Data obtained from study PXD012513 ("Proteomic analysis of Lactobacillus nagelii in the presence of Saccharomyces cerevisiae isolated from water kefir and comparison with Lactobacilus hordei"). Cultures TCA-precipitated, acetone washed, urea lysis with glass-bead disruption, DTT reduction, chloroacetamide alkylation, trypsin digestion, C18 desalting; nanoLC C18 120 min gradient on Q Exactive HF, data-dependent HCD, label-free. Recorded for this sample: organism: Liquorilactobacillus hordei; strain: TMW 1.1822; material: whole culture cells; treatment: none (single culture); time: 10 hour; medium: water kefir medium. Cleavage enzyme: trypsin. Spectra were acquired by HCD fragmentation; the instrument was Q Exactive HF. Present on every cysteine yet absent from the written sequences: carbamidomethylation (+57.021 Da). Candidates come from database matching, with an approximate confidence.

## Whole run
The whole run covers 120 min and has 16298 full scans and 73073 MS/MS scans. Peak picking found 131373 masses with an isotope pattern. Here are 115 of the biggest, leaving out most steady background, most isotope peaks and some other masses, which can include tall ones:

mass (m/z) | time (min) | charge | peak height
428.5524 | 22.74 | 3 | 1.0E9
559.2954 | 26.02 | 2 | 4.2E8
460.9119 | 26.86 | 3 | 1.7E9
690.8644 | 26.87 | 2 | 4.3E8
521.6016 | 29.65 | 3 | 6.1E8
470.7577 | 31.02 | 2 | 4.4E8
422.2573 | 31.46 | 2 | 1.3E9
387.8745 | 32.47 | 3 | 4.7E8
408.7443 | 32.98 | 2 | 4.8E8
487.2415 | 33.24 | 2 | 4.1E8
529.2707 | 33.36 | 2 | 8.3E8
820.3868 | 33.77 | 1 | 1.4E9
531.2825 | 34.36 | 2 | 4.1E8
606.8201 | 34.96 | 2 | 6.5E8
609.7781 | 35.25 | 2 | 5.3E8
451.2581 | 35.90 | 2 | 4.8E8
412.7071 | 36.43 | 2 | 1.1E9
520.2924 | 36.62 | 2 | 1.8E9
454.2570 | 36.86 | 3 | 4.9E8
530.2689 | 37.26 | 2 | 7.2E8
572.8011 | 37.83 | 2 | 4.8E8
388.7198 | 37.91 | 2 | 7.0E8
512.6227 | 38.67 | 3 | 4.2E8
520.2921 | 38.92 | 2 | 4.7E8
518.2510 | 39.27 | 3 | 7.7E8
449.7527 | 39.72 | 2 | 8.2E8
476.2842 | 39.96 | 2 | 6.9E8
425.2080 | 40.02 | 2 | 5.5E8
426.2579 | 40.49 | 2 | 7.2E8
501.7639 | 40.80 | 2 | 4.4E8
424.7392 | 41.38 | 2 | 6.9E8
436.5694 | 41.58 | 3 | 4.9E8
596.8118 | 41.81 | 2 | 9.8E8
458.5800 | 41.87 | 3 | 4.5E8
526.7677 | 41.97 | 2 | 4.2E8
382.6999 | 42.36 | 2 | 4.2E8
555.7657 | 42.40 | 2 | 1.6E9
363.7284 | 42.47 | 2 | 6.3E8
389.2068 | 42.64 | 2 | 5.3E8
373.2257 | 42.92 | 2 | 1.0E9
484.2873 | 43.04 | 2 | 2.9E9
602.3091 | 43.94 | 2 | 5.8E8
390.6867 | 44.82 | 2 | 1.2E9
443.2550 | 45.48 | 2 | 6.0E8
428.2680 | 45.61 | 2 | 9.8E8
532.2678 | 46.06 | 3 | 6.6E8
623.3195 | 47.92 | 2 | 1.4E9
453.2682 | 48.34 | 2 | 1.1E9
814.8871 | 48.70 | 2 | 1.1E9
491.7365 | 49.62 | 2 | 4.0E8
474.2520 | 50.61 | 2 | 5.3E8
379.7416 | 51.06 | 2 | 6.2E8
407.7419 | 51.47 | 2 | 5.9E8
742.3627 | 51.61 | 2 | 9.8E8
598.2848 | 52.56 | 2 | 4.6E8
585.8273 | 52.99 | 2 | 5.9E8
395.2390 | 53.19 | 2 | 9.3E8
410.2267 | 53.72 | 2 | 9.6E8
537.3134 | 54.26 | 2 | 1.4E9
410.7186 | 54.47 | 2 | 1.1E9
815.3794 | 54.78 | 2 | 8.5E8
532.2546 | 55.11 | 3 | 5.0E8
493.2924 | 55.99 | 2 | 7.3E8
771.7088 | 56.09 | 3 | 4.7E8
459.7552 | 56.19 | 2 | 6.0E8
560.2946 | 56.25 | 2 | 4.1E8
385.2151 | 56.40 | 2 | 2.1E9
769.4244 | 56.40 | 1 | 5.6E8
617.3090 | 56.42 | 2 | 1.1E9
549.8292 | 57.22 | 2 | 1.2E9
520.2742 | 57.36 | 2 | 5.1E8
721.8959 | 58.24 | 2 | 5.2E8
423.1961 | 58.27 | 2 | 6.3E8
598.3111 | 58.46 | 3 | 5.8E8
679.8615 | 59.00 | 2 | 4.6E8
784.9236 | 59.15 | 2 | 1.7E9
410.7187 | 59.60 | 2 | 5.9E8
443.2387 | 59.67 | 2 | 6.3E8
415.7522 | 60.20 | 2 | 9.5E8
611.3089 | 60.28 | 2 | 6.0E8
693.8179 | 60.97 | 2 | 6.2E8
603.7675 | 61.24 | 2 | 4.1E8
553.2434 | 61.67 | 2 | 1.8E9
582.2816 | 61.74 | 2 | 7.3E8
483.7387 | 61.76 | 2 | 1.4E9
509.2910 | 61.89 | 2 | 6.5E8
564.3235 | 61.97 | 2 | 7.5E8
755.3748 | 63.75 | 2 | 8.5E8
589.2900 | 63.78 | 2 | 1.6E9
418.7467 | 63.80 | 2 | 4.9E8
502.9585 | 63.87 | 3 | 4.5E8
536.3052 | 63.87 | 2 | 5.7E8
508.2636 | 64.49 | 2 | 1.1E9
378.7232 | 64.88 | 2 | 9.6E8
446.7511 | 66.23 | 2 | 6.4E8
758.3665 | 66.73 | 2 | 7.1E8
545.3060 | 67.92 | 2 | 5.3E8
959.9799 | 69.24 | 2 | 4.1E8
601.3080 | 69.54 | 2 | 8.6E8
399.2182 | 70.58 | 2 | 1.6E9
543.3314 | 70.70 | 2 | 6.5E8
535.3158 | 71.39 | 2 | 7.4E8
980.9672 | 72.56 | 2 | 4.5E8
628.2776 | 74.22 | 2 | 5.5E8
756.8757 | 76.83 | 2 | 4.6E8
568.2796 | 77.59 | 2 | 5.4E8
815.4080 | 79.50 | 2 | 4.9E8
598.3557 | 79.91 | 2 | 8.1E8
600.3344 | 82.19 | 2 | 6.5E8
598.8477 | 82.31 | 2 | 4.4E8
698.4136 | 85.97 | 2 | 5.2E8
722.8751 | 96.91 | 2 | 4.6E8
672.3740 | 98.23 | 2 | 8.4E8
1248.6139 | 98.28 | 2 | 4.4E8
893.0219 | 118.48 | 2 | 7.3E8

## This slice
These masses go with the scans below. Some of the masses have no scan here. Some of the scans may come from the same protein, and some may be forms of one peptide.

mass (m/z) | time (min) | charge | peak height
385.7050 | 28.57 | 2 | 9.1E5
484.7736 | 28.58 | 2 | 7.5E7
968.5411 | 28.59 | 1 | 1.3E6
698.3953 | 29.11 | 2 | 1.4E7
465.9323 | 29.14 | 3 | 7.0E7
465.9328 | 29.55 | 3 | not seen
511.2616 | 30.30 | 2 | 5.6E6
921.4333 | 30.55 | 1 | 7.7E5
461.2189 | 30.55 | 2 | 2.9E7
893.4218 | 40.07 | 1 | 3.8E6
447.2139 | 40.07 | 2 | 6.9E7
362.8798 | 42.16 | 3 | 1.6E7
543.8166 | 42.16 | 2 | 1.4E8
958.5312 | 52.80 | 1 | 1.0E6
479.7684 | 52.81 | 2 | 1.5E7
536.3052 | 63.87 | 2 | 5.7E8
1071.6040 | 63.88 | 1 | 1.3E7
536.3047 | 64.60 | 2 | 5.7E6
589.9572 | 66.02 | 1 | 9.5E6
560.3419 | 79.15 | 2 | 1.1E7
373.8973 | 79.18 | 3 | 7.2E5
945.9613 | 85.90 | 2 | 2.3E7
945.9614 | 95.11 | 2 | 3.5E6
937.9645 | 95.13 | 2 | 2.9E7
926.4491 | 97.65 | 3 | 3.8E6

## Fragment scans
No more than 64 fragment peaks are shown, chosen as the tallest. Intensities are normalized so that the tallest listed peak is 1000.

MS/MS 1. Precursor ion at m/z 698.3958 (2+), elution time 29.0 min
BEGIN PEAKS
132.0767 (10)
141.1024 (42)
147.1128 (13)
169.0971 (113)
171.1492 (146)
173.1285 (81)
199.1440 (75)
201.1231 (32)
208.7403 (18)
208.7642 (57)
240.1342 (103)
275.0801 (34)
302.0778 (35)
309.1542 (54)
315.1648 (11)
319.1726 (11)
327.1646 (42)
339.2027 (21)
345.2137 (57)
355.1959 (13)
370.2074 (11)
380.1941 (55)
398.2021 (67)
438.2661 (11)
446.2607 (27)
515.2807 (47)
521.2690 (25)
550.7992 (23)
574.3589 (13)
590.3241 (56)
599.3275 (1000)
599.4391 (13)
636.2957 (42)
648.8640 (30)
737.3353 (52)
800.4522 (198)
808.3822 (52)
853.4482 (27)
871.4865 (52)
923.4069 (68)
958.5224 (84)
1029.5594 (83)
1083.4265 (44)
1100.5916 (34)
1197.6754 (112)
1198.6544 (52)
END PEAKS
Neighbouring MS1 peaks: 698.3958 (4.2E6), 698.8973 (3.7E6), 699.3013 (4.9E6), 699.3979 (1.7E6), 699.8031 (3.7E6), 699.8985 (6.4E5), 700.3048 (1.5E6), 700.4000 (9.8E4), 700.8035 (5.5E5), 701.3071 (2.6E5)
Top hit: VVPAASAPEKTPTK (near certain, 99%)
Protein: Preprotein translocase subunit YajC (BSQ49_03580, A0A3Q8C913, Liquorilactobacillus hordei)
Peak annotations:
141.1024 → internal PA-CO
147.1128 → y1+
169.0971 → internal PA
171.1492 → a2+
199.1440 → b2+
240.1342 → internal PAA
327.1646 → internal PAAS
339.2027 → internal VPAA
345.2137 → y3+
355.1959 → internal PEK
398.2021 → internal PAASA
438.2661 → b5+
446.2607 → y4+
515.2807 → y10++
550.7992 → y11++
574.3589 → y5+
590.3241 → y12-H2O++
599.3275 → y12++
648.8640 → y13++
800.4522 → y7+
871.4865 → y8+
958.5224 → y9+
1029.5594 → y10+
1100.5916 → y11+

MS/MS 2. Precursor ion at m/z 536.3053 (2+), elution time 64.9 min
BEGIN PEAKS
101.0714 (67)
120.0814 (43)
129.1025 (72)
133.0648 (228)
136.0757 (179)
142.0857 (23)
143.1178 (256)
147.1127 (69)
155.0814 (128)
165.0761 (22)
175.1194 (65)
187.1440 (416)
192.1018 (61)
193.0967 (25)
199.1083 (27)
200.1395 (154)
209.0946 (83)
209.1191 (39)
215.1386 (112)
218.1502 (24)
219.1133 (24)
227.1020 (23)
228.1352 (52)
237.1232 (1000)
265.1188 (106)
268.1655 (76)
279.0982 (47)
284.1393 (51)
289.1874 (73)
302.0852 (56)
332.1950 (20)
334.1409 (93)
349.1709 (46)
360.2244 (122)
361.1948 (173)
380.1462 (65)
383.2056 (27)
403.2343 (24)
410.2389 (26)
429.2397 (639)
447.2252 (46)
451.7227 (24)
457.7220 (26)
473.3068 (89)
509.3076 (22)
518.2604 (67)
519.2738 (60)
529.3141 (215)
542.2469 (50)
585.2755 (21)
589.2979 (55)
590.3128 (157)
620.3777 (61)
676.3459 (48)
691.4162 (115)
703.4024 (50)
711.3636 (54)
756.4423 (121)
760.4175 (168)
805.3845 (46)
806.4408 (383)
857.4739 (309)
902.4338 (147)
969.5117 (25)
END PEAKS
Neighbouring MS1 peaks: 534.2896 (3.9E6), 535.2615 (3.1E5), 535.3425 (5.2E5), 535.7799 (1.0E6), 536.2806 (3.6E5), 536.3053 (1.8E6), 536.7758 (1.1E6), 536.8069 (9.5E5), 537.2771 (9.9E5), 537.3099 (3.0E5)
Top hit: TLPGIAAVSDK (near certain, 99%)
Protein: Phosphoglycerate kinase (pgk, A0A3Q8C902, Liquorilactobacillus hordei)
Peak annotations:
129.1025 → y1-H2O+
147.1127 → y1+
187.1440 → a2+
215.1386 → b2+
268.1655 → internal LPG
349.1709 → y3+
410.2389 → internal PGIAA
429.2397 → y9++
509.3076 → internal PGIAAV
519.2738 → y5+
590.3128 → y6+
703.4024 → y7+
760.4175 → y8+
857.4739 → y9+

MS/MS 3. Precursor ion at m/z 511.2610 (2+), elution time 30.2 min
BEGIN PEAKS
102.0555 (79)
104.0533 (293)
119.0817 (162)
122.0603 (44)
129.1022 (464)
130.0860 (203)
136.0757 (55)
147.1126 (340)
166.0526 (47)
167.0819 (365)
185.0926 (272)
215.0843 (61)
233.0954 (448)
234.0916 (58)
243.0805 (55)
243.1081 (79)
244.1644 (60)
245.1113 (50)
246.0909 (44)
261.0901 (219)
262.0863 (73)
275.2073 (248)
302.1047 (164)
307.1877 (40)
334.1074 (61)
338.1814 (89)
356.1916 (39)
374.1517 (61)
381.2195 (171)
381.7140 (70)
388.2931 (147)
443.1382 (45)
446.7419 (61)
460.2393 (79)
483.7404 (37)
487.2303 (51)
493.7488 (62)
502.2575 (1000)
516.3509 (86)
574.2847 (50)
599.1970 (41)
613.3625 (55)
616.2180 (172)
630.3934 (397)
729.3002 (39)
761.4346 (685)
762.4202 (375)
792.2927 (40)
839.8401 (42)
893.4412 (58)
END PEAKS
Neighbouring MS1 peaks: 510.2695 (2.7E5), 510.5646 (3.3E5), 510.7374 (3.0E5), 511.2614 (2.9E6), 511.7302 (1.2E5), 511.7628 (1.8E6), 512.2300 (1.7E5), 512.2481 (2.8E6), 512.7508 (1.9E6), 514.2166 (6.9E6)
Top hit: EMMNQLKK (near certain, 99%)
Protein: Preprotein translocase subunit YajC (BSQ49_03580, A0A3Q8C913, Liquorilactobacillus hordei)
Peak annotations:
102.0555 → a1+
104.0533 → imm M
129.1022 → y1-H2O+
130.0860 → y1-NH3+
147.1126 → y1+
233.0954 → a2+
243.0805 → b2-H2O+
243.1081 → internal NQ
246.0909 → internal MN
261.0901 → b2+
275.2073 → y2+
307.1877 → y5-NH3++
356.1916 → internal NQL
374.1517 → internal MNQ
381.2195 → y6++
388.2931 → y3+
446.7419 → y7++
487.2303 → internal MNQL
502.2575 → p-H2O++
516.3509 → y4+
613.3625 → y5-NH3+
616.2180 → b5-H2O+
630.3934 → y5+
729.3002 → b6-H2O+
761.4346 → y6+

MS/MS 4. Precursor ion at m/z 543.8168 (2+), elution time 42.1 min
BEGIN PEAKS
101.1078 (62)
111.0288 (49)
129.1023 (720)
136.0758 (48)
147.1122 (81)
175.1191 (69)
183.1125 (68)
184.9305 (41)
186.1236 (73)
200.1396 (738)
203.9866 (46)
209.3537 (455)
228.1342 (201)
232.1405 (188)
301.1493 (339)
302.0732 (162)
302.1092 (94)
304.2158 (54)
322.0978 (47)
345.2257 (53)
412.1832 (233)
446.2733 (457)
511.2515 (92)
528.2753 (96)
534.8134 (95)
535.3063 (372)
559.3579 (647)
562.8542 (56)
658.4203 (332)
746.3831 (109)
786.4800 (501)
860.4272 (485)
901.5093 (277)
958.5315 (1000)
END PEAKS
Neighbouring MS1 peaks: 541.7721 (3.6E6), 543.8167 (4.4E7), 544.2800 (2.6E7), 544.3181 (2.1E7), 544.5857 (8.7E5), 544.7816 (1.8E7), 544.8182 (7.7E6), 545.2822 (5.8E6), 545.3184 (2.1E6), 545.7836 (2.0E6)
Top hit: KGDQVITIGR (near certain, 99%)
Protein: Preprotein translocase subunit YajC (BSQ49_03580, A0A3Q8C913, Liquorilactobacillus hordei)
Peak annotations:
101.1078 → a1+
175.1191 → y1+
186.1236 → b2+
200.1396 → internal QV-CO
228.1342 → internal QV
232.1405 → y2+
301.1493 → b3+
345.2257 → y3+
412.1832 → b4-NH3+
446.2733 → y4+
511.2515 → b5-NH3+
528.2753 → b5+
534.8134 → p-H2O++
535.3063 → p-NH3++
559.3579 → y5+
658.4203 → y6+
786.4800 → y7+
901.5093 → y8+
958.5315 → y9+

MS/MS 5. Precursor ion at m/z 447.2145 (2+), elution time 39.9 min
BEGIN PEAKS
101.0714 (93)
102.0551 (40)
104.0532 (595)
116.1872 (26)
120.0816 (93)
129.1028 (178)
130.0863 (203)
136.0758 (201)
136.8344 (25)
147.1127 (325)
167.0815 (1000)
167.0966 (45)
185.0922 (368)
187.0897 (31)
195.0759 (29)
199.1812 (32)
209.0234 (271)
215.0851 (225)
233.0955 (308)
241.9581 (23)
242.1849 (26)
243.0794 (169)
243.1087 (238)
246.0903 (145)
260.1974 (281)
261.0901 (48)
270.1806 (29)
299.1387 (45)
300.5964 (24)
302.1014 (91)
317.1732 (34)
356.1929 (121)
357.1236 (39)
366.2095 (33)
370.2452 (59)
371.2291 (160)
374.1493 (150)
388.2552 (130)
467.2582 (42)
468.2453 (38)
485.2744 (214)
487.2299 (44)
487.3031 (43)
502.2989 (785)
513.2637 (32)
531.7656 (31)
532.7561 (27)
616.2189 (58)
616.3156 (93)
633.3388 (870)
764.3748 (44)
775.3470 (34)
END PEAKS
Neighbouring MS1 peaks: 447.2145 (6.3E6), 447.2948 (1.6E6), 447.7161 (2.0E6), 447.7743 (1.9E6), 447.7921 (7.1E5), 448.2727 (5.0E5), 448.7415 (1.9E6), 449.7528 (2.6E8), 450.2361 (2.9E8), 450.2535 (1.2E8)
Compared with scan 3, the neutral mass is about 128.09 Da lighter. Shared peaks include scan 3's b2+ and y1+. Moved by the same mass, divided by the ion's charge: that scan's y3+ to 260.1974 (y2+ here), y4+ to 388.2552 (y3+ here), y5+ to 502.2989 (y4+ here), y6+ to 633.3388 (y5+ here), y6++ to 317.1732 (y5++ here).
Top hit: EMMNQLK (near certain, 99%)
Protein: Preprotein translocase subunit YajC (BSQ49_03580, A0A3Q8C913, Liquorilactobacillus hordei)
Peak annotations:
101.0714 → imm Q
102.0551 → a1+
104.0532 → imm M
129.1028 → y1-H2O+
130.0863 → y1-NH3+
147.1127 → y1+
233.0955 → a2+
242.1849 → y2-H2O+
243.0794 → b2-H2O+
243.1087 → internal NQ
246.0903 → internal MN
260.1974 → y2+
261.0901 → b2+
317.1732 → y5++
356.1929 → internal NQL
370.2452 → y3-H2O+
371.2291 → y3-NH3+
374.1493 → internal MNQ
388.2552 → y3+
485.2744 → y4-NH3+
487.2299 → internal MNQL
502.2989 → y4+
616.2189 → b5-H2O+
616.3156 → y5-NH3+
633.3388 → y5+
764.3748 → y6+

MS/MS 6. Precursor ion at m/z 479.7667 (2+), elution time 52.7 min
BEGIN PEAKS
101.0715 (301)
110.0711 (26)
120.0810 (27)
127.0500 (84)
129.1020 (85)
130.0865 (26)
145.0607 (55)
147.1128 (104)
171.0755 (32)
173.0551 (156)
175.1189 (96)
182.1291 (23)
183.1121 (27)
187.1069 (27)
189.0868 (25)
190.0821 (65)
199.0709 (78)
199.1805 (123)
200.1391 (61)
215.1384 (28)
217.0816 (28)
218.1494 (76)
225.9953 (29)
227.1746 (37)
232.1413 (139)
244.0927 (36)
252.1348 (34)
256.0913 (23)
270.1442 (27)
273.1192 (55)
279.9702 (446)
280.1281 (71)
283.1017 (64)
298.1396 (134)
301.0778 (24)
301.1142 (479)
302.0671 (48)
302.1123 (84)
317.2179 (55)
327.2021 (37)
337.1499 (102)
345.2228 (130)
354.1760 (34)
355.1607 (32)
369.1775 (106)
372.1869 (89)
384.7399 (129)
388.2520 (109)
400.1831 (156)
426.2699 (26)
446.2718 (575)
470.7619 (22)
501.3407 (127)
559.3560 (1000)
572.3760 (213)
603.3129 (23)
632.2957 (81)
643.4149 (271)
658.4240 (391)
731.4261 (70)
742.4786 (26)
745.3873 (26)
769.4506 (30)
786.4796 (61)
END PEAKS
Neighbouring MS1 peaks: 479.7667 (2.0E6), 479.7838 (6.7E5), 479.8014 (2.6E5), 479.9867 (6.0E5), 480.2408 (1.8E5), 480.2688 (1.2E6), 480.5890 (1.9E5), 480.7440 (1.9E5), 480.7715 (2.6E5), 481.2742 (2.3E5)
Relative to scan 4, this peptide measures about 128.10 Da lighter. Shared peaks include that scan's y1+, y2+, y3+, y4+, y5+, y6+ and y7+. Moved by the same mass: that scan's b3+ to 173.0551 (b2+ here), b5+ to 400.1831 (b4+ here).
Top hit: GDQVITIGR (very likely, 90%)
Protein: Preprotein translocase subunit YajC (BSQ49_03580, A0A3Q8C913, Liquorilactobacillus hordei)
Peak annotations:
101.0715 → imm Q
145.0607 → a2+
173.0551 → b2+
175.1189 → y1+
215.1384 → internal IT
232.1413 → y2+
244.0927 → internal DQ
273.1192 → a3+
283.1017 → b3-H2O+
301.1142 → b3+
345.2228 → y3+
372.1869 → a4+
384.7399 → y7-H2O++
400.1831 → b4+
446.2718 → y4+
470.7619 → p-H2O++
559.3560 → y5+
658.4240 → y6+
769.4506 → y7-NH3+
786.4796 → y7+
Probably co-isolated: ESVAAIAVAK (2+), giving y1+ 147.1128, b2+ 217.0816, y2+ 218.1494, y3+ 317.2179, y4+ 388.2520, y5+ 501.3407, y6+ 572.3760, y7+ 643.4149, y8+ 742.4786

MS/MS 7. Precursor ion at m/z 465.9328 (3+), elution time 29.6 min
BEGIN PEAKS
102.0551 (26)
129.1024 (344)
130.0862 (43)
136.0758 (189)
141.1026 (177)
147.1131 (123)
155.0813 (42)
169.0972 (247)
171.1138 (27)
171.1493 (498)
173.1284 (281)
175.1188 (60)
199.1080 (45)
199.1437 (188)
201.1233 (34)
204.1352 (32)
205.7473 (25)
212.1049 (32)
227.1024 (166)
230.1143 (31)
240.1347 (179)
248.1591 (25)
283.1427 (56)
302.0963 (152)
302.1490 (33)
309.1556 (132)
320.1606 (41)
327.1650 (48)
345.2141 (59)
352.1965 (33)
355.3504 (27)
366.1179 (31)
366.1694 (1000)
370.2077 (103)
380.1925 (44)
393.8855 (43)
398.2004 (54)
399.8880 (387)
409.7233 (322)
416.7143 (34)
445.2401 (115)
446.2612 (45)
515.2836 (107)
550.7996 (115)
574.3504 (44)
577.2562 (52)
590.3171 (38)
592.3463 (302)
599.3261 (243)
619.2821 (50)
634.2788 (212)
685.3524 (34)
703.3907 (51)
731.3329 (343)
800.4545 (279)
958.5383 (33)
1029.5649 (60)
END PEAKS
Same neutral mass as scan 1, in a different charge state. Recurring here: scan 1's y4+, y5+, y7+, y9+, y10+, y10++, y11++ and y12++.
Top hit: VVPAASAPEKTPTK (near certain, 99%)
Protein: Preprotein translocase subunit YajC (BSQ49_03580, A0A3Q8C913, Liquorilactobacillus hordei)
Peak annotations:
102.0551 → imm E
129.1024 → y1-H2O+
130.0862 → y1-NH3+
147.1131 → y1+
171.1493 → a2+
199.1437 → b2+
212.1049 → internal AAS-H2O
230.1143 → internal AAS
240.1347 → internal PAA
248.1591 → y2+
327.1650 → internal PAAS
345.2141 → y3+
352.1965 → y6++
398.2004 → internal PAASA
399.8880 → y12+++
446.2612 → y4+
515.2836 → y10++
550.7996 → y11++
574.3504 → y5+
590.3171 → y12-H2O++
599.3261 → y12++
703.3907 → y6+
800.4545 → y7+
958.5383 → y9+
1029.5649 → y10+

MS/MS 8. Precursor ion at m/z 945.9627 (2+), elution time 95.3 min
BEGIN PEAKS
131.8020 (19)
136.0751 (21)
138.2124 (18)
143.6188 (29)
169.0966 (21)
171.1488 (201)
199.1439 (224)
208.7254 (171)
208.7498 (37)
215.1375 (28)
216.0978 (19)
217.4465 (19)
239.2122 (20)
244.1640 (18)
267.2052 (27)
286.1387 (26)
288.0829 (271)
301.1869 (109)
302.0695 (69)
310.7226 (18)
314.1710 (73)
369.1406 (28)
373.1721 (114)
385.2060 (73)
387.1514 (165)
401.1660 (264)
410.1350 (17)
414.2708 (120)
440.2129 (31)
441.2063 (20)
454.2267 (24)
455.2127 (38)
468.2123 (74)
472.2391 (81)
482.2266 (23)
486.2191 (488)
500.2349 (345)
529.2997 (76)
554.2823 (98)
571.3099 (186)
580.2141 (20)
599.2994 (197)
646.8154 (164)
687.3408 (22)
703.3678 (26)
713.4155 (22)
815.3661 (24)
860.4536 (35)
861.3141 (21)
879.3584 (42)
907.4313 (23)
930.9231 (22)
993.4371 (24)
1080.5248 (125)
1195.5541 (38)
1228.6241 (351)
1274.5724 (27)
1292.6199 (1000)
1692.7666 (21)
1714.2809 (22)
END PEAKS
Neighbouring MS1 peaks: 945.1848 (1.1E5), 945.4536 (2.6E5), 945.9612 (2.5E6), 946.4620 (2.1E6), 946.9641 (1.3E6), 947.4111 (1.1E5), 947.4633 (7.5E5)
Top hit: VVDGDIPDGYM(+15.99)ALDIGPK (near certain, 99%)
Protein: Phosphoglycerate kinase (pgk, A0A3Q8C902, Liquorilactobacillus hordei)
Peak annotations:
136.0751 → imm Y
171.1488 → a2+
199.1439 → b2+
244.1640 → y2+
286.1387 → internal GDI
288.0829 → internal DGD
301.1869 → y3+
314.1710 → b3+
387.1514 → internal VDGD
401.1660 → internal DGDI
414.2708 → y4+
468.2123 → b5-H2O+
486.2191 → b5+
529.2997 → y5+
571.3099 → a6+
599.2994 → b6+
646.8154 → y12++
703.3678 → y13++
713.4155 → y7+
860.4536 → y8+
1080.5248 → y10+
1195.5541 → y11+
1228.6241 → y12-CH4SO+
1292.6199 → y12+
1692.7666 → y16+

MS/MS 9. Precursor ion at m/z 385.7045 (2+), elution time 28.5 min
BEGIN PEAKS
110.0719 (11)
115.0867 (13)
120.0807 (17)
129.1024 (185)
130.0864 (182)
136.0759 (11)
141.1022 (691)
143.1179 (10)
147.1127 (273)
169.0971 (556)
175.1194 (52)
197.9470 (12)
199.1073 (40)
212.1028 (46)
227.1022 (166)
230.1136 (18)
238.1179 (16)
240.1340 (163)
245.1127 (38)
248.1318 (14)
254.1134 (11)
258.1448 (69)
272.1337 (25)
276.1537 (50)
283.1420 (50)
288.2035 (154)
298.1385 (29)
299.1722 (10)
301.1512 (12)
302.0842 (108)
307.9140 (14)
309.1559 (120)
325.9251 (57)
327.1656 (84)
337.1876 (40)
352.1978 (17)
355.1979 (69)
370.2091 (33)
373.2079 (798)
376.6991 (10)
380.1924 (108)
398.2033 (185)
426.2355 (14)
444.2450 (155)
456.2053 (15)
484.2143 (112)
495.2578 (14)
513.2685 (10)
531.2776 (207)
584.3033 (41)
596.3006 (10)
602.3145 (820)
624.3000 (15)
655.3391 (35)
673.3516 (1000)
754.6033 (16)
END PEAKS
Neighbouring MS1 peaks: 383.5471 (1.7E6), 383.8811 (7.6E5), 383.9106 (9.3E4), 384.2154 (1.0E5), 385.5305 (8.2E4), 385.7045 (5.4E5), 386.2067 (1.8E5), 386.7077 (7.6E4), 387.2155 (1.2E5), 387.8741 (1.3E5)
Top hit: PAASAPEK (near certain, 99%)
Protein: Preprotein translocase subunit YajC (BSQ49_03580, A0A3Q8C913, Liquorilactobacillus hordei)
Peak annotations:
129.1024 → y1-H2O+
130.0864 → y1-NH3+
141.1022 → a2+
147.1127 → y1+
169.0971 → b2+
199.1073 → internal PE-CO
212.1028 → internal AAS-H2O
227.1022 → internal PE
230.1136 → internal AAS
240.1340 → b3+
258.1448 → y2-H2O+
276.1537 → y2+
298.1385 → internal APE
299.1722 → a4+
301.1512 → internal AASA
309.1559 → b4-H2O+
327.1656 → b4+
355.1979 → y3-H2O+
370.2091 → a5+
373.2079 → y3+
376.6991 → p-H2O++
380.1924 → b5-H2O+
398.2033 → b5+
426.2355 → y4-H2O+
444.2450 → y4+
495.2578 → b6+
513.2685 → y5-H2O+
531.2776 → y5+
584.3033 → y6-H2O+
596.3006 → a7+
602.3145 → y6+
624.3000 → b7+
655.3391 → y7-H2O+
673.3516 → y7+

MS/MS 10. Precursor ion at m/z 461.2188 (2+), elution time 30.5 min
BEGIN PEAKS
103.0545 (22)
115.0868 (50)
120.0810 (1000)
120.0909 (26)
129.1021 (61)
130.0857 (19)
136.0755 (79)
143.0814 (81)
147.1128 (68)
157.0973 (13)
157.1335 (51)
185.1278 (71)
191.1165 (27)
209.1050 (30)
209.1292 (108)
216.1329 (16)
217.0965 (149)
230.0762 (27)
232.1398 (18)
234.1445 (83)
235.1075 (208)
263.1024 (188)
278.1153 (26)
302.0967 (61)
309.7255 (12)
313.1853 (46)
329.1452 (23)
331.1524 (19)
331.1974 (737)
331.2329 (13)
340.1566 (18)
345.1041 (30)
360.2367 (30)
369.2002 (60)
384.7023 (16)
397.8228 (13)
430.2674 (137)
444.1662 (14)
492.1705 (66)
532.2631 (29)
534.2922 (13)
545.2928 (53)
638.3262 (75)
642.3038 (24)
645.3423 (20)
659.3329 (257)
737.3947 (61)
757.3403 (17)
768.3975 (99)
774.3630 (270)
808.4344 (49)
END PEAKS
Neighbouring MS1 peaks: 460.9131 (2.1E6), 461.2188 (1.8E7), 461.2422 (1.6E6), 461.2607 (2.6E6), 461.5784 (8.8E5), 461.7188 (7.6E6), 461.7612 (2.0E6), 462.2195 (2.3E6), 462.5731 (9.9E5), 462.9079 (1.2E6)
Top hit: FDNDVPSK (near certain, 99%)
Protein: Phosphoglycerate kinase (pgk, A0A3Q8C902, Liquorilactobacillus hordei)
Peak annotations:
120.0810 → imm F
129.1021 → y1-H2O+
130.0857 → y1-NH3+
147.1128 → y1+
216.1329 → y2-H2O+
230.0762 → internal DN
234.1445 → y2+
235.1075 → a2+
263.1024 → b2+
313.1853 → y3-H2O+
329.1452 → internal NDV
331.1974 → y3+
345.1041 → internal DND
430.2674 → y4+
492.1705 → b4+
545.2928 → y5+
642.3038 → y6-NH3+
659.3329 → y6+
757.3403 → y7-NH3+
774.3630 → y7+
Probably co-isolated: GGYLYHGR (2+), giving y2+ 232.1398, b3+ 278.1153, y3+ 369.2002, y4+ 532.2631, y5+ 645.3423

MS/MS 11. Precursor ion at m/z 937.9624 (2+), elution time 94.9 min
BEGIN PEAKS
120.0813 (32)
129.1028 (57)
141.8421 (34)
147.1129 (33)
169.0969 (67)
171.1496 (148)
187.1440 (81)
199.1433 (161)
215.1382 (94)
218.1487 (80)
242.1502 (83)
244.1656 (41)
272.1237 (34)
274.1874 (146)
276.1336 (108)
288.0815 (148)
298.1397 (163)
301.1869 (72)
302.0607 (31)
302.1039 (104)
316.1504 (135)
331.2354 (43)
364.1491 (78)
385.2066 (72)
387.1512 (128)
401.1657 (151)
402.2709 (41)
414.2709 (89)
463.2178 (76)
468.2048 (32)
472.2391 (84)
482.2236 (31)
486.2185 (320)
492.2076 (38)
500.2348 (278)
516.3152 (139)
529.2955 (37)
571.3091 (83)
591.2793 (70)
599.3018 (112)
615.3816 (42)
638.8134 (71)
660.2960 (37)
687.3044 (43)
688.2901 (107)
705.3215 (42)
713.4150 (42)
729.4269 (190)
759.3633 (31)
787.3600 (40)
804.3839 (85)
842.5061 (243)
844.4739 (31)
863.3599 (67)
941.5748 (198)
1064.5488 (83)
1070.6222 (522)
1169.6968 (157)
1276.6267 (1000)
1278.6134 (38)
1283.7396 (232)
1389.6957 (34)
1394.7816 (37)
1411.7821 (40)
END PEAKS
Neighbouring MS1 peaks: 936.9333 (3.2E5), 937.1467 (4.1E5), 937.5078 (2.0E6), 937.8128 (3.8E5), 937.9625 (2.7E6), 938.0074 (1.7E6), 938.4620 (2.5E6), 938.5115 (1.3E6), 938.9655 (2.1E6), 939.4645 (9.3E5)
Relative to scan 8, the neutral mass is about 16.00 Da lighter. Recurring here: that scan's b2+, b5+, b6+, y2+, y3+, y4+, y5+ and y7+. Moved by the same mass, divided by the ion's charge: scan 8's y12+ to 1276.6267, y12++ to 638.8134.
Top hit: VVDGDIPDGYMALDIGPK (near certain, 99%)
Protein: Phosphoglycerate kinase (pgk, A0A3Q8C902, Liquorilactobacillus hordei)
Peak annotations:
129.1028 → y1-H2O+
147.1129 → y1+
171.1496 → a2+
199.1433 → b2+
244.1656 → y2+
272.1237 → internal VDG
288.0815 → internal DGD
301.1869 → y3+
387.1512 → internal VDGD
401.1657 → internal DGDI
414.2709 → y4+
468.2048 → b5-H2O+
486.2185 → b5+
529.2955 → y5+
571.3091 → a6+
599.3018 → b6+
638.8134 → y12++
713.4150 → y7+
1064.5488 → y10+
1276.6267 → y12+
1389.6957 → y13+

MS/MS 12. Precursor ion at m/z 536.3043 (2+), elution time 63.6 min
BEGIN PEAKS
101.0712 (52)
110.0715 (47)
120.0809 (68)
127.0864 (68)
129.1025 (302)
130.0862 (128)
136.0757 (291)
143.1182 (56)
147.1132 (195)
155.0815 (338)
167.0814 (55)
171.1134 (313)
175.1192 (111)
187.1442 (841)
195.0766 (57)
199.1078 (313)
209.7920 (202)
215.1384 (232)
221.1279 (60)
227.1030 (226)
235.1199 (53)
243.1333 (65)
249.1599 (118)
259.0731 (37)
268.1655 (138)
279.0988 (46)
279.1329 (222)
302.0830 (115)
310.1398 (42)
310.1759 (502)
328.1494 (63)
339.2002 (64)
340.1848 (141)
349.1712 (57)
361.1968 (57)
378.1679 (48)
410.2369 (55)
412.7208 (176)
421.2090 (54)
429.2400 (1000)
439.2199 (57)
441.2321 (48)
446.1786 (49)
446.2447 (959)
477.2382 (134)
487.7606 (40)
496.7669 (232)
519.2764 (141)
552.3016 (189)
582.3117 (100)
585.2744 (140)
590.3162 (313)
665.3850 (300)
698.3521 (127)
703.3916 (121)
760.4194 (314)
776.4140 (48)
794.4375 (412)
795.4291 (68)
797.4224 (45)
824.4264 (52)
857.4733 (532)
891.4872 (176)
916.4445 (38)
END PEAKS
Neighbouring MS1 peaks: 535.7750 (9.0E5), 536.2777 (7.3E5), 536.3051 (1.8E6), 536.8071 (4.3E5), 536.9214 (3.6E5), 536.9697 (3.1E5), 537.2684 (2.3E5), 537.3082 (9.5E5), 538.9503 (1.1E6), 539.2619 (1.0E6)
The same precursor as scan 2. Shared peaks include scan 2's y1+, y3+, y5+, y6+, y7+, y8+, y9+ and y9++.
Top hit: TLPGIAAVSDK (near certain, 99%)
Protein: Phosphoglycerate kinase (pgk, A0A3Q8C902, Liquorilactobacillus hordei)
Peak annotations:
129.1025 → y1-H2O+
130.0862 → y1-NH3+
147.1132 → y1+
187.1442 → a2+
215.1384 → b2+
268.1655 → internal LPG
339.2002 → internal PGIA
349.1712 → y3+
410.2369 → internal PGIAA
429.2400 → y9++
519.2764 → y5+
590.3162 → y6+
703.3916 → y7+
760.4194 → y8+
857.4733 → y9+

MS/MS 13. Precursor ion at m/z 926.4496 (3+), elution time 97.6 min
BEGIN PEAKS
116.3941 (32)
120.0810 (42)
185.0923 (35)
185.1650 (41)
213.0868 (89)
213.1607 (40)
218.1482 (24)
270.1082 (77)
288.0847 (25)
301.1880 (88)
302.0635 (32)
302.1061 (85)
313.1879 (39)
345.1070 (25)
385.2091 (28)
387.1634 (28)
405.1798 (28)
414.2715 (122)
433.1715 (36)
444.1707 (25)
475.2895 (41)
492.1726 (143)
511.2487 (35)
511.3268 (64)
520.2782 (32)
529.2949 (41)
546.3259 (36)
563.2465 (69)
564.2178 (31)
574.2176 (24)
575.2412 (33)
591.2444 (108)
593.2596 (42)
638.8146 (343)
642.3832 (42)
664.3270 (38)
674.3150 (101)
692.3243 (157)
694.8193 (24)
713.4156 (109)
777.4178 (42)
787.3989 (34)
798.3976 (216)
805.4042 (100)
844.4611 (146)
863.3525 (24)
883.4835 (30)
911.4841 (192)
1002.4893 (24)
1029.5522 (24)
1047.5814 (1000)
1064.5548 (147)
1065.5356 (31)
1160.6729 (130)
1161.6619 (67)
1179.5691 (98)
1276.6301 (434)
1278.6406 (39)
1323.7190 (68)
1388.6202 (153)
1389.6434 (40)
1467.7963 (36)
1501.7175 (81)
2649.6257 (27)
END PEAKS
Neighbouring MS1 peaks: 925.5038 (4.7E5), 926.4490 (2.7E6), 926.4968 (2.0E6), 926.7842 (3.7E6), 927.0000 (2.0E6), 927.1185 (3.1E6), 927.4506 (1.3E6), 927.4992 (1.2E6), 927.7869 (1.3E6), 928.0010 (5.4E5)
Compared with scan 11, the neutral mass is about 902.42 Da heavier. Recurring here: that scan's y3+, y4+, y5+, y7+, y10+, y12+ and y12++. Moved by the same mass: scan 11's b5+ to 1388.6202 (b13+ here), b6+ to 1501.7175 (b14+ here).
Top hit: FDNDVPSKVVDGDIPDGYMALDIGPK (near certain, 99%)
Protein: Phosphoglycerate kinase (pgk, A0A3Q8C902, Liquorilactobacillus hordei)
Peak annotations:
120.0810 → imm F
270.1082 → internal PDG
288.0847 → internal DGD
301.1880 → y3+
313.1879 → internal PSK
345.1070 → internal DND
414.2715 → y4+
433.1715 → internal PDGY
444.1707 → internal DNDV
492.1726 → b4+
511.3268 → internal PSKVV
529.2949 → y5+
563.2465 → a5+
574.2176 → b5-NH3+
591.2444 → b5+
638.8146 → y12++
642.3832 → y6+
694.8193 → b13++
713.4156 → y7+
844.4611 → y8+
1002.4893 → b9+
1064.5548 → y10+
1179.5691 → y11+
1276.6301 → y12+
1388.6202 → b13+
1501.7175 → b14+

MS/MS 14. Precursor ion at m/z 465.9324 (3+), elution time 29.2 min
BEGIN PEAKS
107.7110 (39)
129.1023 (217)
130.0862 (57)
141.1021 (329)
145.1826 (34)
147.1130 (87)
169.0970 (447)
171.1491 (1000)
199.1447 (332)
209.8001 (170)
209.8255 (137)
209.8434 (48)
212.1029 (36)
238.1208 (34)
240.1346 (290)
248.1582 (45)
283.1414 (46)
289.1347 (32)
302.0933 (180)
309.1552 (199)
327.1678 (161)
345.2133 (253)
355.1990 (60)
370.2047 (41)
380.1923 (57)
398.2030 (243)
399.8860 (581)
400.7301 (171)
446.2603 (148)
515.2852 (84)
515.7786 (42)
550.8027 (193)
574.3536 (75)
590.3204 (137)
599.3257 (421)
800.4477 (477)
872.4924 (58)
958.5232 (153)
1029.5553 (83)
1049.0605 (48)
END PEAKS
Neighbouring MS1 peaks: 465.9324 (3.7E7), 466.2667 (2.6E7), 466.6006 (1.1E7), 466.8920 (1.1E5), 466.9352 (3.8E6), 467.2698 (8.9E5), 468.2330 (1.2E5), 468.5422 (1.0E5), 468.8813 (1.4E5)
The same precursor as scan 7 and at about the same time. Recurring here: scan 7's y5+, y7+, y9+, y10+, y10++, y11++, y12++ and y12+++.
Top hit: VVPAASAPEKTPTK (near certain, 99%)
Protein: Preprotein translocase subunit YajC (BSQ49_03580, A0A3Q8C913, Liquorilactobacillus hordei)
Peak annotations:
129.1023 → y1-H2O+
130.0862 → y1-NH3+
141.1021 → internal PA-CO
147.1130 → y1+
169.0970 → internal PA
171.1491 → a2+
199.1447 → b2+
240.1346 → internal PAA
248.1582 → y2+
327.1678 → internal PAAS
345.2133 → y3+
355.1990 → internal PEK
398.2030 → internal PAASA
399.8860 → y12+++
400.7301 → y7++
446.2603 → y4+
515.2852 → y10++
550.8027 → y11++
574.3536 → y5+
590.3204 → y12-H2O++
599.3257 → y12++
800.4477 → y7+
958.5232 → y9+
1029.5553 → y10+

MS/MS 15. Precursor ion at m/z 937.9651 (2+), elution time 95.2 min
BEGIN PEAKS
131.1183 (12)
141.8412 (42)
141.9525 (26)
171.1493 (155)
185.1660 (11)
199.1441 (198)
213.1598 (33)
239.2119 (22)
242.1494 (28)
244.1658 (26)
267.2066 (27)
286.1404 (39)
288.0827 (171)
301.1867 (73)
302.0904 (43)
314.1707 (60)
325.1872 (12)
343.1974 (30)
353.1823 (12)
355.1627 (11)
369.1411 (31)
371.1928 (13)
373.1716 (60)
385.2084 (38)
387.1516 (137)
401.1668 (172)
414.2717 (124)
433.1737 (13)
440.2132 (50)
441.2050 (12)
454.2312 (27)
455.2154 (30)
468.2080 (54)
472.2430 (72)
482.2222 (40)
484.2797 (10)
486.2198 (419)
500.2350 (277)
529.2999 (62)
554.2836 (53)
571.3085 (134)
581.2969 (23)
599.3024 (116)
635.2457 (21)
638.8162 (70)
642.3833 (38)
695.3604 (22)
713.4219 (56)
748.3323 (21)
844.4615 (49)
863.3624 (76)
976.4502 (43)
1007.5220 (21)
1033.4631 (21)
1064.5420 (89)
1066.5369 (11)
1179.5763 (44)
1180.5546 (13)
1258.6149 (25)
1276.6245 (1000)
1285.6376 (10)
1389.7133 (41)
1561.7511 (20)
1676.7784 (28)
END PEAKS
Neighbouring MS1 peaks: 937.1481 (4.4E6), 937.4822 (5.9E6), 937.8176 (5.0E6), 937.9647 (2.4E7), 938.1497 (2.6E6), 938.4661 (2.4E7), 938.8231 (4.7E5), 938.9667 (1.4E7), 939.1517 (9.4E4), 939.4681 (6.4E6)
The same precursor as scan 11 and at about the same time. Recurring here: that scan's y3+, y4+, y5+, y7+, y10+, y12+, y12++ and y13+.
Top hit: VVDGDIPDGYMALDIGPK (near certain, 99%)
Protein: Phosphoglycerate kinase (pgk, A0A3Q8C902, Liquorilactobacillus hordei)
Peak annotations:
171.1493 → a2+
199.1441 → b2+
244.1658 → y2+
286.1404 → internal GDI
288.0827 → internal DGD
301.1867 → y3+
314.1707 → b3+
343.1974 → a4+
353.1823 → b4-H2O+
371.1928 → b4+
387.1516 → internal VDGD
401.1668 → internal DGDI
414.2717 → y4+
433.1737 → internal PDGY
468.2080 → b5-H2O+
486.2198 → b5+
529.2999 → y5+
571.3085 → a6+
581.2969 → b6-H2O+
599.3024 → b6+
635.2457 → internal PDGYMA
638.8162 → y12++
642.3833 → y6+
695.3604 → y13++
713.4219 → y7+
844.4615 → y8+
1007.5220 → y9+
1064.5420 → y10+
1179.5763 → y11+
1258.6149 → y12-H2O+
1276.6245 → y12+
1389.7133 → y13+
1561.7511 → y15+
1676.7784 → y16+

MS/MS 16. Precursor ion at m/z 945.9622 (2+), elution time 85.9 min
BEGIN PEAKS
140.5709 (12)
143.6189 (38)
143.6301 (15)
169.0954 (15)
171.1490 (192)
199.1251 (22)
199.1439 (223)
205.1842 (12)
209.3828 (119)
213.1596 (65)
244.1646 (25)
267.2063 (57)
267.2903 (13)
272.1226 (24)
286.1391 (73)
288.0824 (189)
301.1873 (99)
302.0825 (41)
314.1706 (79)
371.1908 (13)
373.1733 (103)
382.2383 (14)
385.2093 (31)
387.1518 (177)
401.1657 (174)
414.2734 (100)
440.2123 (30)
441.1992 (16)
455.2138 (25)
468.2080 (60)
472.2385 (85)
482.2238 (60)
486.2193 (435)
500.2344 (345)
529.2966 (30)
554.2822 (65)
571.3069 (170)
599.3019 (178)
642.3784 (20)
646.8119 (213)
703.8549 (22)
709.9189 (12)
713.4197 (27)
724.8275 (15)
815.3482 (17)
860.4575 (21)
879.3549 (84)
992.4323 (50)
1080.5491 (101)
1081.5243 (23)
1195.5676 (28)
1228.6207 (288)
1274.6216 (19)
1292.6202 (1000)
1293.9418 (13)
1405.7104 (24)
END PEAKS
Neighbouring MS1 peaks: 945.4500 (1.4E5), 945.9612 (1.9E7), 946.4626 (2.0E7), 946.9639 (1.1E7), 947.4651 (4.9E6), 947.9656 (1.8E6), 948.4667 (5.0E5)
Same precursor as scan 8, but 9 min earlier. The peaks in common include that scan's y4+, y5+, y7+, y8+, y10+, y11+, y12+ and y12++.
Top hit: VVDGDIPDGYM(+15.99)ALDIGPK (near certain, 99%)
Protein: Phosphoglycerate kinase (pgk, A0A3Q8C902, Liquorilactobacillus hordei)
Peak annotations:
171.1490 → a2+
199.1439 → b2+
244.1646 → y2+
272.1226 → internal VDG
286.1391 → internal GDI
288.0824 → internal DGD
301.1873 → y3+
314.1706 → b3+
371.1908 → b4+
387.1518 → internal VDGD
401.1657 → internal DGDI
414.2734 → y4+
441.1992 → internal DIPD
468.2080 → b5-H2O+
486.2193 → b5+
529.2966 → y5+
571.3069 → a6+
599.3019 → b6+
642.3784 → y6+
646.8119 → y12++
713.4197 → y7+
860.4575 → y8+
1080.5491 → y10+
1195.5676 → y11+
1228.6207 → y12-CH4SO+
1274.6216 → y12-H2O+
1292.6202 → y12+
1405.7104 → y13+

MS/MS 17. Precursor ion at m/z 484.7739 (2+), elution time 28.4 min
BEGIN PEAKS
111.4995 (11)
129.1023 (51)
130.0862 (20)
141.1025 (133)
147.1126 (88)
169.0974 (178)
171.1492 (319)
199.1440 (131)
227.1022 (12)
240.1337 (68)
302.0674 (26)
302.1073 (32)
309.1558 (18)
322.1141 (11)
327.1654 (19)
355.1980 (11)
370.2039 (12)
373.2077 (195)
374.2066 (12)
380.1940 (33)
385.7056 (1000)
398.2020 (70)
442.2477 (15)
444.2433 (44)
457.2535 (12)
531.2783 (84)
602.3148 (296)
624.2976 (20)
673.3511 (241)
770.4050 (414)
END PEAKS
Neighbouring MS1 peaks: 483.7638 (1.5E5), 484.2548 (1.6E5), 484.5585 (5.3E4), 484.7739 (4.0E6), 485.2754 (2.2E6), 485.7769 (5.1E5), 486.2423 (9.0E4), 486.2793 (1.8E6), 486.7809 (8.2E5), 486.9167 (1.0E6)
Relative to scan 9, this peptide measures about 198.14 Da heavier. The two peak together, so the shorter may have broken off the longer in the ion source. Shared peaks include that scan's y1+, y3+, y4+, y5+, y6+ and y7+.
Top hit: VVPAASAPEK (near certain, 99%)
Protein: Preprotein translocase subunit YajC (BSQ49_03580, A0A3Q8C913, Liquorilactobacillus hordei)
Peak annotations:
129.1023 → y1-H2O+
130.0862 → y1-NH3+
141.1025 → internal PA-CO
147.1126 → y1+
169.0974 → internal PA
171.1492 → a2+
199.1440 → b2+
227.1022 → internal PE
240.1337 → internal PAA
327.1654 → internal PAAS
355.1980 → y3-H2O+
373.2077 → y3+
385.7056 → y8++
398.2020 → internal PAASA
444.2433 → y4+
531.2783 → y5+
602.3148 → y6+
673.3511 → y7+
770.4050 → y8+

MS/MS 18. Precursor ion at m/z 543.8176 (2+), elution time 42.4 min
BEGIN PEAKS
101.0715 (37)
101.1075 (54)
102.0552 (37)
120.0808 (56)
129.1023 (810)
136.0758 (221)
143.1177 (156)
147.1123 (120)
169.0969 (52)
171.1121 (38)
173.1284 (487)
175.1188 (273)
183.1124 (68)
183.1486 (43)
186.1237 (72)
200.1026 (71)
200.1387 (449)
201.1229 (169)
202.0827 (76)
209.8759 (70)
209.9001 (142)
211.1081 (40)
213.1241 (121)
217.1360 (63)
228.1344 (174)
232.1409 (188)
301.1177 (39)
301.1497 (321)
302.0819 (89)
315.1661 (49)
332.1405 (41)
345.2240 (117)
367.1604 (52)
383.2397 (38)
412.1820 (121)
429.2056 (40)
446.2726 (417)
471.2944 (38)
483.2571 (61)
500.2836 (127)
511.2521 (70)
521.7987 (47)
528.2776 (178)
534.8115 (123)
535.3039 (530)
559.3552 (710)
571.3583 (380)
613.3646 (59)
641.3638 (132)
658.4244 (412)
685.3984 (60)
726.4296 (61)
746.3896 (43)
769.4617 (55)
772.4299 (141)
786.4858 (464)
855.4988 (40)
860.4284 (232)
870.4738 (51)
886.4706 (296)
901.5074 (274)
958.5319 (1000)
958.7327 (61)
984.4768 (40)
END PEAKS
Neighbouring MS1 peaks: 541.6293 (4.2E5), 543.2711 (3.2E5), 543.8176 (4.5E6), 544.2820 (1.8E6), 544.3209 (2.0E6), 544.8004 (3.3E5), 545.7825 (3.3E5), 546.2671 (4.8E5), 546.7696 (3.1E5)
Same precursor as scan 4 and at about the same time. Recurring here: scan 4's y2+, y3+, y4+, y5+, y6+, y7+, y8+ and y9+.
Top hit: KGDQVITIGR (near certain, 99%)
Protein: Preprotein translocase subunit YajC (BSQ49_03580, A0A3Q8C913, Liquorilactobacillus hordei)
Peak annotations:
101.0715 → imm Q
101.1075 → a1+
143.1177 → internal IG-CO
169.0969 → b2-NH3+
171.1121 → internal IG
175.1188 → y1+
186.1237 → b2+
200.1387 → internal QV-CO
228.1344 → internal QV
232.1409 → y2+
301.1497 → b3+
345.2240 → y3+
412.1820 → b4-NH3+
429.2056 → b4+
446.2726 → y4+
500.2836 → a5+
511.2521 → b5-NH3+
528.2776 → b5+
534.8115 → p-H2O++
535.3039 → p-NH3++
559.3552 → y5+
613.3646 → a6+
641.3638 → b6+
658.4244 → y6+
769.4617 → y7-NH3+
786.4858 → y7+
855.4988 → b8+
901.5074 → y8+
958.5319 → y9+

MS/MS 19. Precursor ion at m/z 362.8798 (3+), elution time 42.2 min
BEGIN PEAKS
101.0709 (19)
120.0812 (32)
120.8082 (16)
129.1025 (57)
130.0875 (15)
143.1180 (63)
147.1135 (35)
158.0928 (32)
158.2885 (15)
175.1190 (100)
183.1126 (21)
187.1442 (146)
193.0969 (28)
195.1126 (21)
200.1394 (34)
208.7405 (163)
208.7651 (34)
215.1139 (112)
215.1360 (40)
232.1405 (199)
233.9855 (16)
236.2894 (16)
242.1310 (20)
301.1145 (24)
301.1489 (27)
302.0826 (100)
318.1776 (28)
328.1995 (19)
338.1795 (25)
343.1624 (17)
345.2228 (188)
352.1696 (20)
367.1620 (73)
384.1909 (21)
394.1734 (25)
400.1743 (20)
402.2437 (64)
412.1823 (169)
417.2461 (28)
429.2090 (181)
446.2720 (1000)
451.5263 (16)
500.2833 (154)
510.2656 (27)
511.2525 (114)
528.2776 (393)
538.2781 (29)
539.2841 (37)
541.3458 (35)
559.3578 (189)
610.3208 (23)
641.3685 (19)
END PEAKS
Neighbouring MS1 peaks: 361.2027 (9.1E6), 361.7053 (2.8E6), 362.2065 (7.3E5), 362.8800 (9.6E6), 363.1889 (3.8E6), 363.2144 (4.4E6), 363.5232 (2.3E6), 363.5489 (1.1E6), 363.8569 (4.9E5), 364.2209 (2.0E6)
The same neutral mass as scan 4, at another charge and at about the same time. Shared peaks include that scan's b3+, b5+, y1+, y2+, y3+, y4+ and y5+.
Top hit: KGDQVITIGR (near certain, 99%)
Protein: Preprotein translocase subunit YajC (BSQ49_03580, A0A3Q8C913, Liquorilactobacillus hordei)
Peak annotations:
101.0709 → imm Q
158.0928 → y1-NH3+
175.1190 → y1+
215.1139 → y2-NH3+
232.1405 → y2+
301.1145 → internal GDQ
301.1489 → b3+
328.1995 → y3-NH3+
343.1624 → internal DQV
345.2228 → y3+
412.1823 → b4-NH3+
429.2090 → b4+
446.2720 → y4+
500.2833 → a5+
510.2656 → b5-H2O+
511.2525 → b5-NH3+
528.2776 → b5+
541.3458 → y5-H2O+
559.3578 → y5+

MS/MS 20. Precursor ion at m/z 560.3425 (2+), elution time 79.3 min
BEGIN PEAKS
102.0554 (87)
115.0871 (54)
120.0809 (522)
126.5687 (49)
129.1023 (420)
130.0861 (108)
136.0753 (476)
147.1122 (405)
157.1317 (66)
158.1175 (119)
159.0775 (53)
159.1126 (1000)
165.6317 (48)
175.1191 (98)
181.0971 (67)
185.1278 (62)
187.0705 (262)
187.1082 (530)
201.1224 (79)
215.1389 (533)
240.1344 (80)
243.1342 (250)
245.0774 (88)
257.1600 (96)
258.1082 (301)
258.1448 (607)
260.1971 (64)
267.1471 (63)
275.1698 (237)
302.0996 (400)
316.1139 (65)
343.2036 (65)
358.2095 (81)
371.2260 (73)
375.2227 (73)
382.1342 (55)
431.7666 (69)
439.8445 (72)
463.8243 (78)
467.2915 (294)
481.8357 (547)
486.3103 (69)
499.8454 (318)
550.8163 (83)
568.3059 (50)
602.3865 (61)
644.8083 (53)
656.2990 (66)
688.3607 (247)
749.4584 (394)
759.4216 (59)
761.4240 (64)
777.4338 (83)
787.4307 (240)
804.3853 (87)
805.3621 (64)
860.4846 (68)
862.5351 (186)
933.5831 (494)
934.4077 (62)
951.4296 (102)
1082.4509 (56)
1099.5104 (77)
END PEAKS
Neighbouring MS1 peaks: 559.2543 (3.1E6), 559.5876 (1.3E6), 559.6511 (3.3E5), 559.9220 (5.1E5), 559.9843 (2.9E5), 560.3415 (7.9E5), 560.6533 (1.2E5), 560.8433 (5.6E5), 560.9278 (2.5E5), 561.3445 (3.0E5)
Top hit: SVALFKDVLK (near certain, 99%)
Protein: Phosphoglycerate kinase (pgk, A0A3Q8C902, Liquorilactobacillus hordei)
Peak annotations:
120.0809 → imm F
129.1023 → y1-H2O+
130.0861 → y1-NH3+
147.1122 → y1+
157.1317 → internal AL-CO
159.1126 → a2+
185.1278 → internal AL
187.1082 → b2+
240.1344 → b3-H2O+
258.1448 → b3+
260.1971 → y2+
371.2260 → b4+
431.7666 → y7++
467.2915 → y8++
602.3865 → y5+
749.4584 → y6+
761.4240 → b7+
860.4846 → b8+
862.5351 → y7+
933.5831 → y8+

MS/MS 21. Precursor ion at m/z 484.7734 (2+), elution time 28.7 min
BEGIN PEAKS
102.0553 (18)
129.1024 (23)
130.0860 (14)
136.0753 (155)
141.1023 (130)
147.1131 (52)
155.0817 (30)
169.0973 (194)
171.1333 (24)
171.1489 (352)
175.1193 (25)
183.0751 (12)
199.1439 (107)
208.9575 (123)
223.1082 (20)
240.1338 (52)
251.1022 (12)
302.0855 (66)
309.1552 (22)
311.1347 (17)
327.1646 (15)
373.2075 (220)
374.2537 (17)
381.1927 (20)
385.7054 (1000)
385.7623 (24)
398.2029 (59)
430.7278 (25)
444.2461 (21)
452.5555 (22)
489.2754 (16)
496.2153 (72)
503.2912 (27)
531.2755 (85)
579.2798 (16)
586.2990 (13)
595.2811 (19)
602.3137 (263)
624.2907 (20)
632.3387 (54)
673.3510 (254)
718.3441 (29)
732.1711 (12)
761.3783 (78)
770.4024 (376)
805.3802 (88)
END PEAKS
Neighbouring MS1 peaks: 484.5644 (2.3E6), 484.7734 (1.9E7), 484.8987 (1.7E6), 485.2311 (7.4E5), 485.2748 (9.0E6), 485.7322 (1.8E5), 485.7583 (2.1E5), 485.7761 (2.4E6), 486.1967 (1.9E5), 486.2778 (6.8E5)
Same precursor as scan 17 and at about the same time. The peaks in common include scan 17's y1+, y3+, y4+, y5+, y6+, y7+, y8+ and y8++.
Top hit: VVPAASAPEK (near certain, 99%)
Protein: Preprotein translocase subunit YajC (BSQ49_03580, A0A3Q8C913, Liquorilactobacillus hordei)
Peak annotations:
102.0553 → imm E
129.1024 → y1-H2O+
130.0860 → y1-NH3+
141.1023 → internal PA-CO
147.1131 → y1+
169.0973 → internal PA
171.1489 → a2+
199.1439 → b2+
240.1338 → internal PAA
327.1646 → internal PAAS
373.2075 → y3+
385.7054 → y8++
398.2029 → internal PAASA
444.2461 → y4+
531.2755 → y5+
602.3137 → y6+
673.3510 → y7+
770.4024 → y8+

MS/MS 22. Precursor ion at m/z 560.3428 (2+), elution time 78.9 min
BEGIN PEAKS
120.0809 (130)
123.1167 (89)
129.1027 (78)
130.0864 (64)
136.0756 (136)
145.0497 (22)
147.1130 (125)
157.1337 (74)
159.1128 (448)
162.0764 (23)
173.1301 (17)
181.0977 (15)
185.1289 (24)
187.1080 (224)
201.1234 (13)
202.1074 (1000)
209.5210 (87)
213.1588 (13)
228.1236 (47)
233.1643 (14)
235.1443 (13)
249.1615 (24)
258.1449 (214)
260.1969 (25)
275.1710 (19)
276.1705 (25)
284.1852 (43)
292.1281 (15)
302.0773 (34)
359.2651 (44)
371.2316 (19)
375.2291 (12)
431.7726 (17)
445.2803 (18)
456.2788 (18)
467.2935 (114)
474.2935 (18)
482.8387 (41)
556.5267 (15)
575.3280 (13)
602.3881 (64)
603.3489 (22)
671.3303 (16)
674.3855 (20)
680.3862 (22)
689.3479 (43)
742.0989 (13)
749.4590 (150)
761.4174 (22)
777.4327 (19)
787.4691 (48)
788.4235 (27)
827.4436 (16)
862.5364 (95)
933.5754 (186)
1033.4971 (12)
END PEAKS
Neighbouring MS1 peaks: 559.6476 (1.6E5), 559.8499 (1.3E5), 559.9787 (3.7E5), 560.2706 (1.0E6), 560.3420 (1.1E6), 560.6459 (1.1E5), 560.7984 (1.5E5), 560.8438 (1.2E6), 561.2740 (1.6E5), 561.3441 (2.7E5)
The same precursor as scan 20 and at about the same time. Recurring here: scan 20's y1+, y2+, y5+, y6+, y7+, y7++, y8+ and y8++.
Top hit: SVALFKDVLK (near certain, 99%)
Protein: Phosphoglycerate kinase (pgk, A0A3Q8C902, Liquorilactobacillus hordei)
Peak annotations:
120.0809 → imm F
129.1027 → y1-H2O+
130.0864 → y1-NH3+
147.1130 → y1+
157.1337 → internal AL-CO
159.1128 → a2+
185.1289 → internal AL
187.1080 → b2+
213.1588 → internal VL
258.1449 → b3+
260.1969 → y2+
276.1705 → internal FK
359.2651 → y3+
371.2316 → b4+
375.2291 → y6++
431.7726 → y7++
456.2788 → y4-H2O+
467.2935 → y8++
474.2935 → y4+
602.3881 → y5+
749.4590 → y6+
761.4174 → b7+
862.5364 → y7+
933.5754 → y8+

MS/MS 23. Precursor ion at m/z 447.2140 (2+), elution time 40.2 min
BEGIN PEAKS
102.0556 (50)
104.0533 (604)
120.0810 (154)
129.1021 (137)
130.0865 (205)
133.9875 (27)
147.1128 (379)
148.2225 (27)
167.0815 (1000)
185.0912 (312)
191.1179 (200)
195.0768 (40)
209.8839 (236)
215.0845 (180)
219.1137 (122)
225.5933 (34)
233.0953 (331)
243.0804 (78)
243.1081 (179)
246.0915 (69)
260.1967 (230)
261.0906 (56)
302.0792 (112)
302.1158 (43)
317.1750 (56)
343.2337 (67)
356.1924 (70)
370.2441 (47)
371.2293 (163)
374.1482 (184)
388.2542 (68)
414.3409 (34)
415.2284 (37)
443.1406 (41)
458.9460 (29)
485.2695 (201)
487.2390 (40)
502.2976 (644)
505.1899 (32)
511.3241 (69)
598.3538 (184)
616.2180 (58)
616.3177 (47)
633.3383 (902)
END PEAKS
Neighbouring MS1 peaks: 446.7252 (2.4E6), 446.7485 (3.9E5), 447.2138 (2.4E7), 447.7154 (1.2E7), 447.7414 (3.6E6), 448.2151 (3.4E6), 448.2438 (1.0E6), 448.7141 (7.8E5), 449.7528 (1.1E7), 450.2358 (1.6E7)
The same precursor as scan 5 and at about the same time. Recurring here: scan 5's b2+, y1+, y2+, y3+, y4+, y5+ and y5++.
Top hit: EMMNQLK (near certain, 99%)
Protein: Preprotein translocase subunit YajC (BSQ49_03580, A0A3Q8C913, Liquorilactobacillus hordei)
Peak annotations:
102.0556 → a1+
104.0533 → imm M
129.1021 → y1-H2O+
130.0865 → y1-NH3+
147.1128 → y1+
233.0953 → a2+
243.0804 → b2-H2O+
243.1081 → internal NQ
246.0915 → internal MN
260.1967 → y2+
261.0906 → b2+
317.1750 → y5++
356.1924 → internal NQL
370.2441 → y3-H2O+
371.2293 → y3-NH3+
374.1482 → internal MNQ
388.2542 → y3+
485.2695 → y4-NH3+
502.2976 → y4+
505.1899 → internal MMNQ
616.2180 → b5-H2O+
616.3177 → y5-NH3+
633.3383 → y5+

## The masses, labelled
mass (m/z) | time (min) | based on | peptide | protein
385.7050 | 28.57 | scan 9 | PAASAPEK | Preprotein translocase subunit YajC (A0A3Q8C913)
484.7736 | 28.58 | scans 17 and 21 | VVPAASAPEK | Preprotein translocase subunit YajC (A0A3Q8C913)
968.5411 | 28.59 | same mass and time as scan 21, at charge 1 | VVPAASAPEK | Preprotein translocase subunit YajC (A0A3Q8C913)
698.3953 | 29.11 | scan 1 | VVPAASAPEKTPTK | Preprotein translocase subunit YajC (A0A3Q8C913)
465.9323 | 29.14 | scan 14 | VVPAASAPEKTPTK | Preprotein translocase subunit YajC (A0A3Q8C913)
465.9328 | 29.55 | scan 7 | VVPAASAPEKTPTK | Preprotein translocase subunit YajC (A0A3Q8C913)
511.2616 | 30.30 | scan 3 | EMMNQLKK | Preprotein translocase subunit YajC (A0A3Q8C913)
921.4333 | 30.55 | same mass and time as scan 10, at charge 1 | FDNDVPSK | pgk
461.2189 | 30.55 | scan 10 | FDNDVPSK | pgk
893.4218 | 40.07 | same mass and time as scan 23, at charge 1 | EMMNQLK | Preprotein translocase subunit YajC (A0A3Q8C913)
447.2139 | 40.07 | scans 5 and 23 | EMMNQLK | Preprotein translocase subunit YajC (A0A3Q8C913)
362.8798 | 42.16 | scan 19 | KGDQVITIGR | Preprotein translocase subunit YajC (A0A3Q8C913)
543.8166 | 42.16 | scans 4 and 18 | KGDQVITIGR | Preprotein translocase subunit YajC (A0A3Q8C913)
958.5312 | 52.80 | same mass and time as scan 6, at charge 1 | GDQVITIGR | Preprotein translocase subunit YajC (A0A3Q8C913)
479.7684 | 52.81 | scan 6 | GDQVITIGR | Preprotein translocase subunit YajC (A0A3Q8C913)
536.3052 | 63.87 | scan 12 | TLPGIAAVSDK | pgk
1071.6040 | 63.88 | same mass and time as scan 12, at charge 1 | TLPGIAAVSDK | pgk
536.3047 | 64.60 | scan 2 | TLPGIAAVSDK | pgk
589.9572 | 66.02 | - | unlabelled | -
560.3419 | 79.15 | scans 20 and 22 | SVALFKDVLK | pgk
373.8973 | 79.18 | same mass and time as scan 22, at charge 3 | SVALFKDVLK | pgk
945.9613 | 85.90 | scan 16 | VVDGDIPDGYM(+15.99)ALDIGPK | pgk
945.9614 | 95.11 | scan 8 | VVDGDIPDGYM(+15.99)ALDIGPK | pgk
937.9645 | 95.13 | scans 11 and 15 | VVDGDIPDGYMALDIGPK | pgk
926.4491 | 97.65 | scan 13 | FDNDVPSKVVDGDIPDGYMALDIGPK | pgk

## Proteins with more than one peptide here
- Scans 1, 3, 4, 5, 6, 7, 9, 14, 17, 18, 19, 21 and 23: 7 peptides of Preprotein translocase subunit YajC (BSQ49_03580, A0A3Q8C913, Liquorilactobacillus hordei). These scans cover residues 35-51 and 85-98 of its 120 residues.
- Scans 2, 8, 10, 11, 12, 13, 15, 16, 20 and 22: 5 peptides of Phosphoglycerate kinase (pgk, A0A3Q8C902, Liquorilactobacillus hordei). These scans cover residues 275-310 and 386-396 of its 396 residues.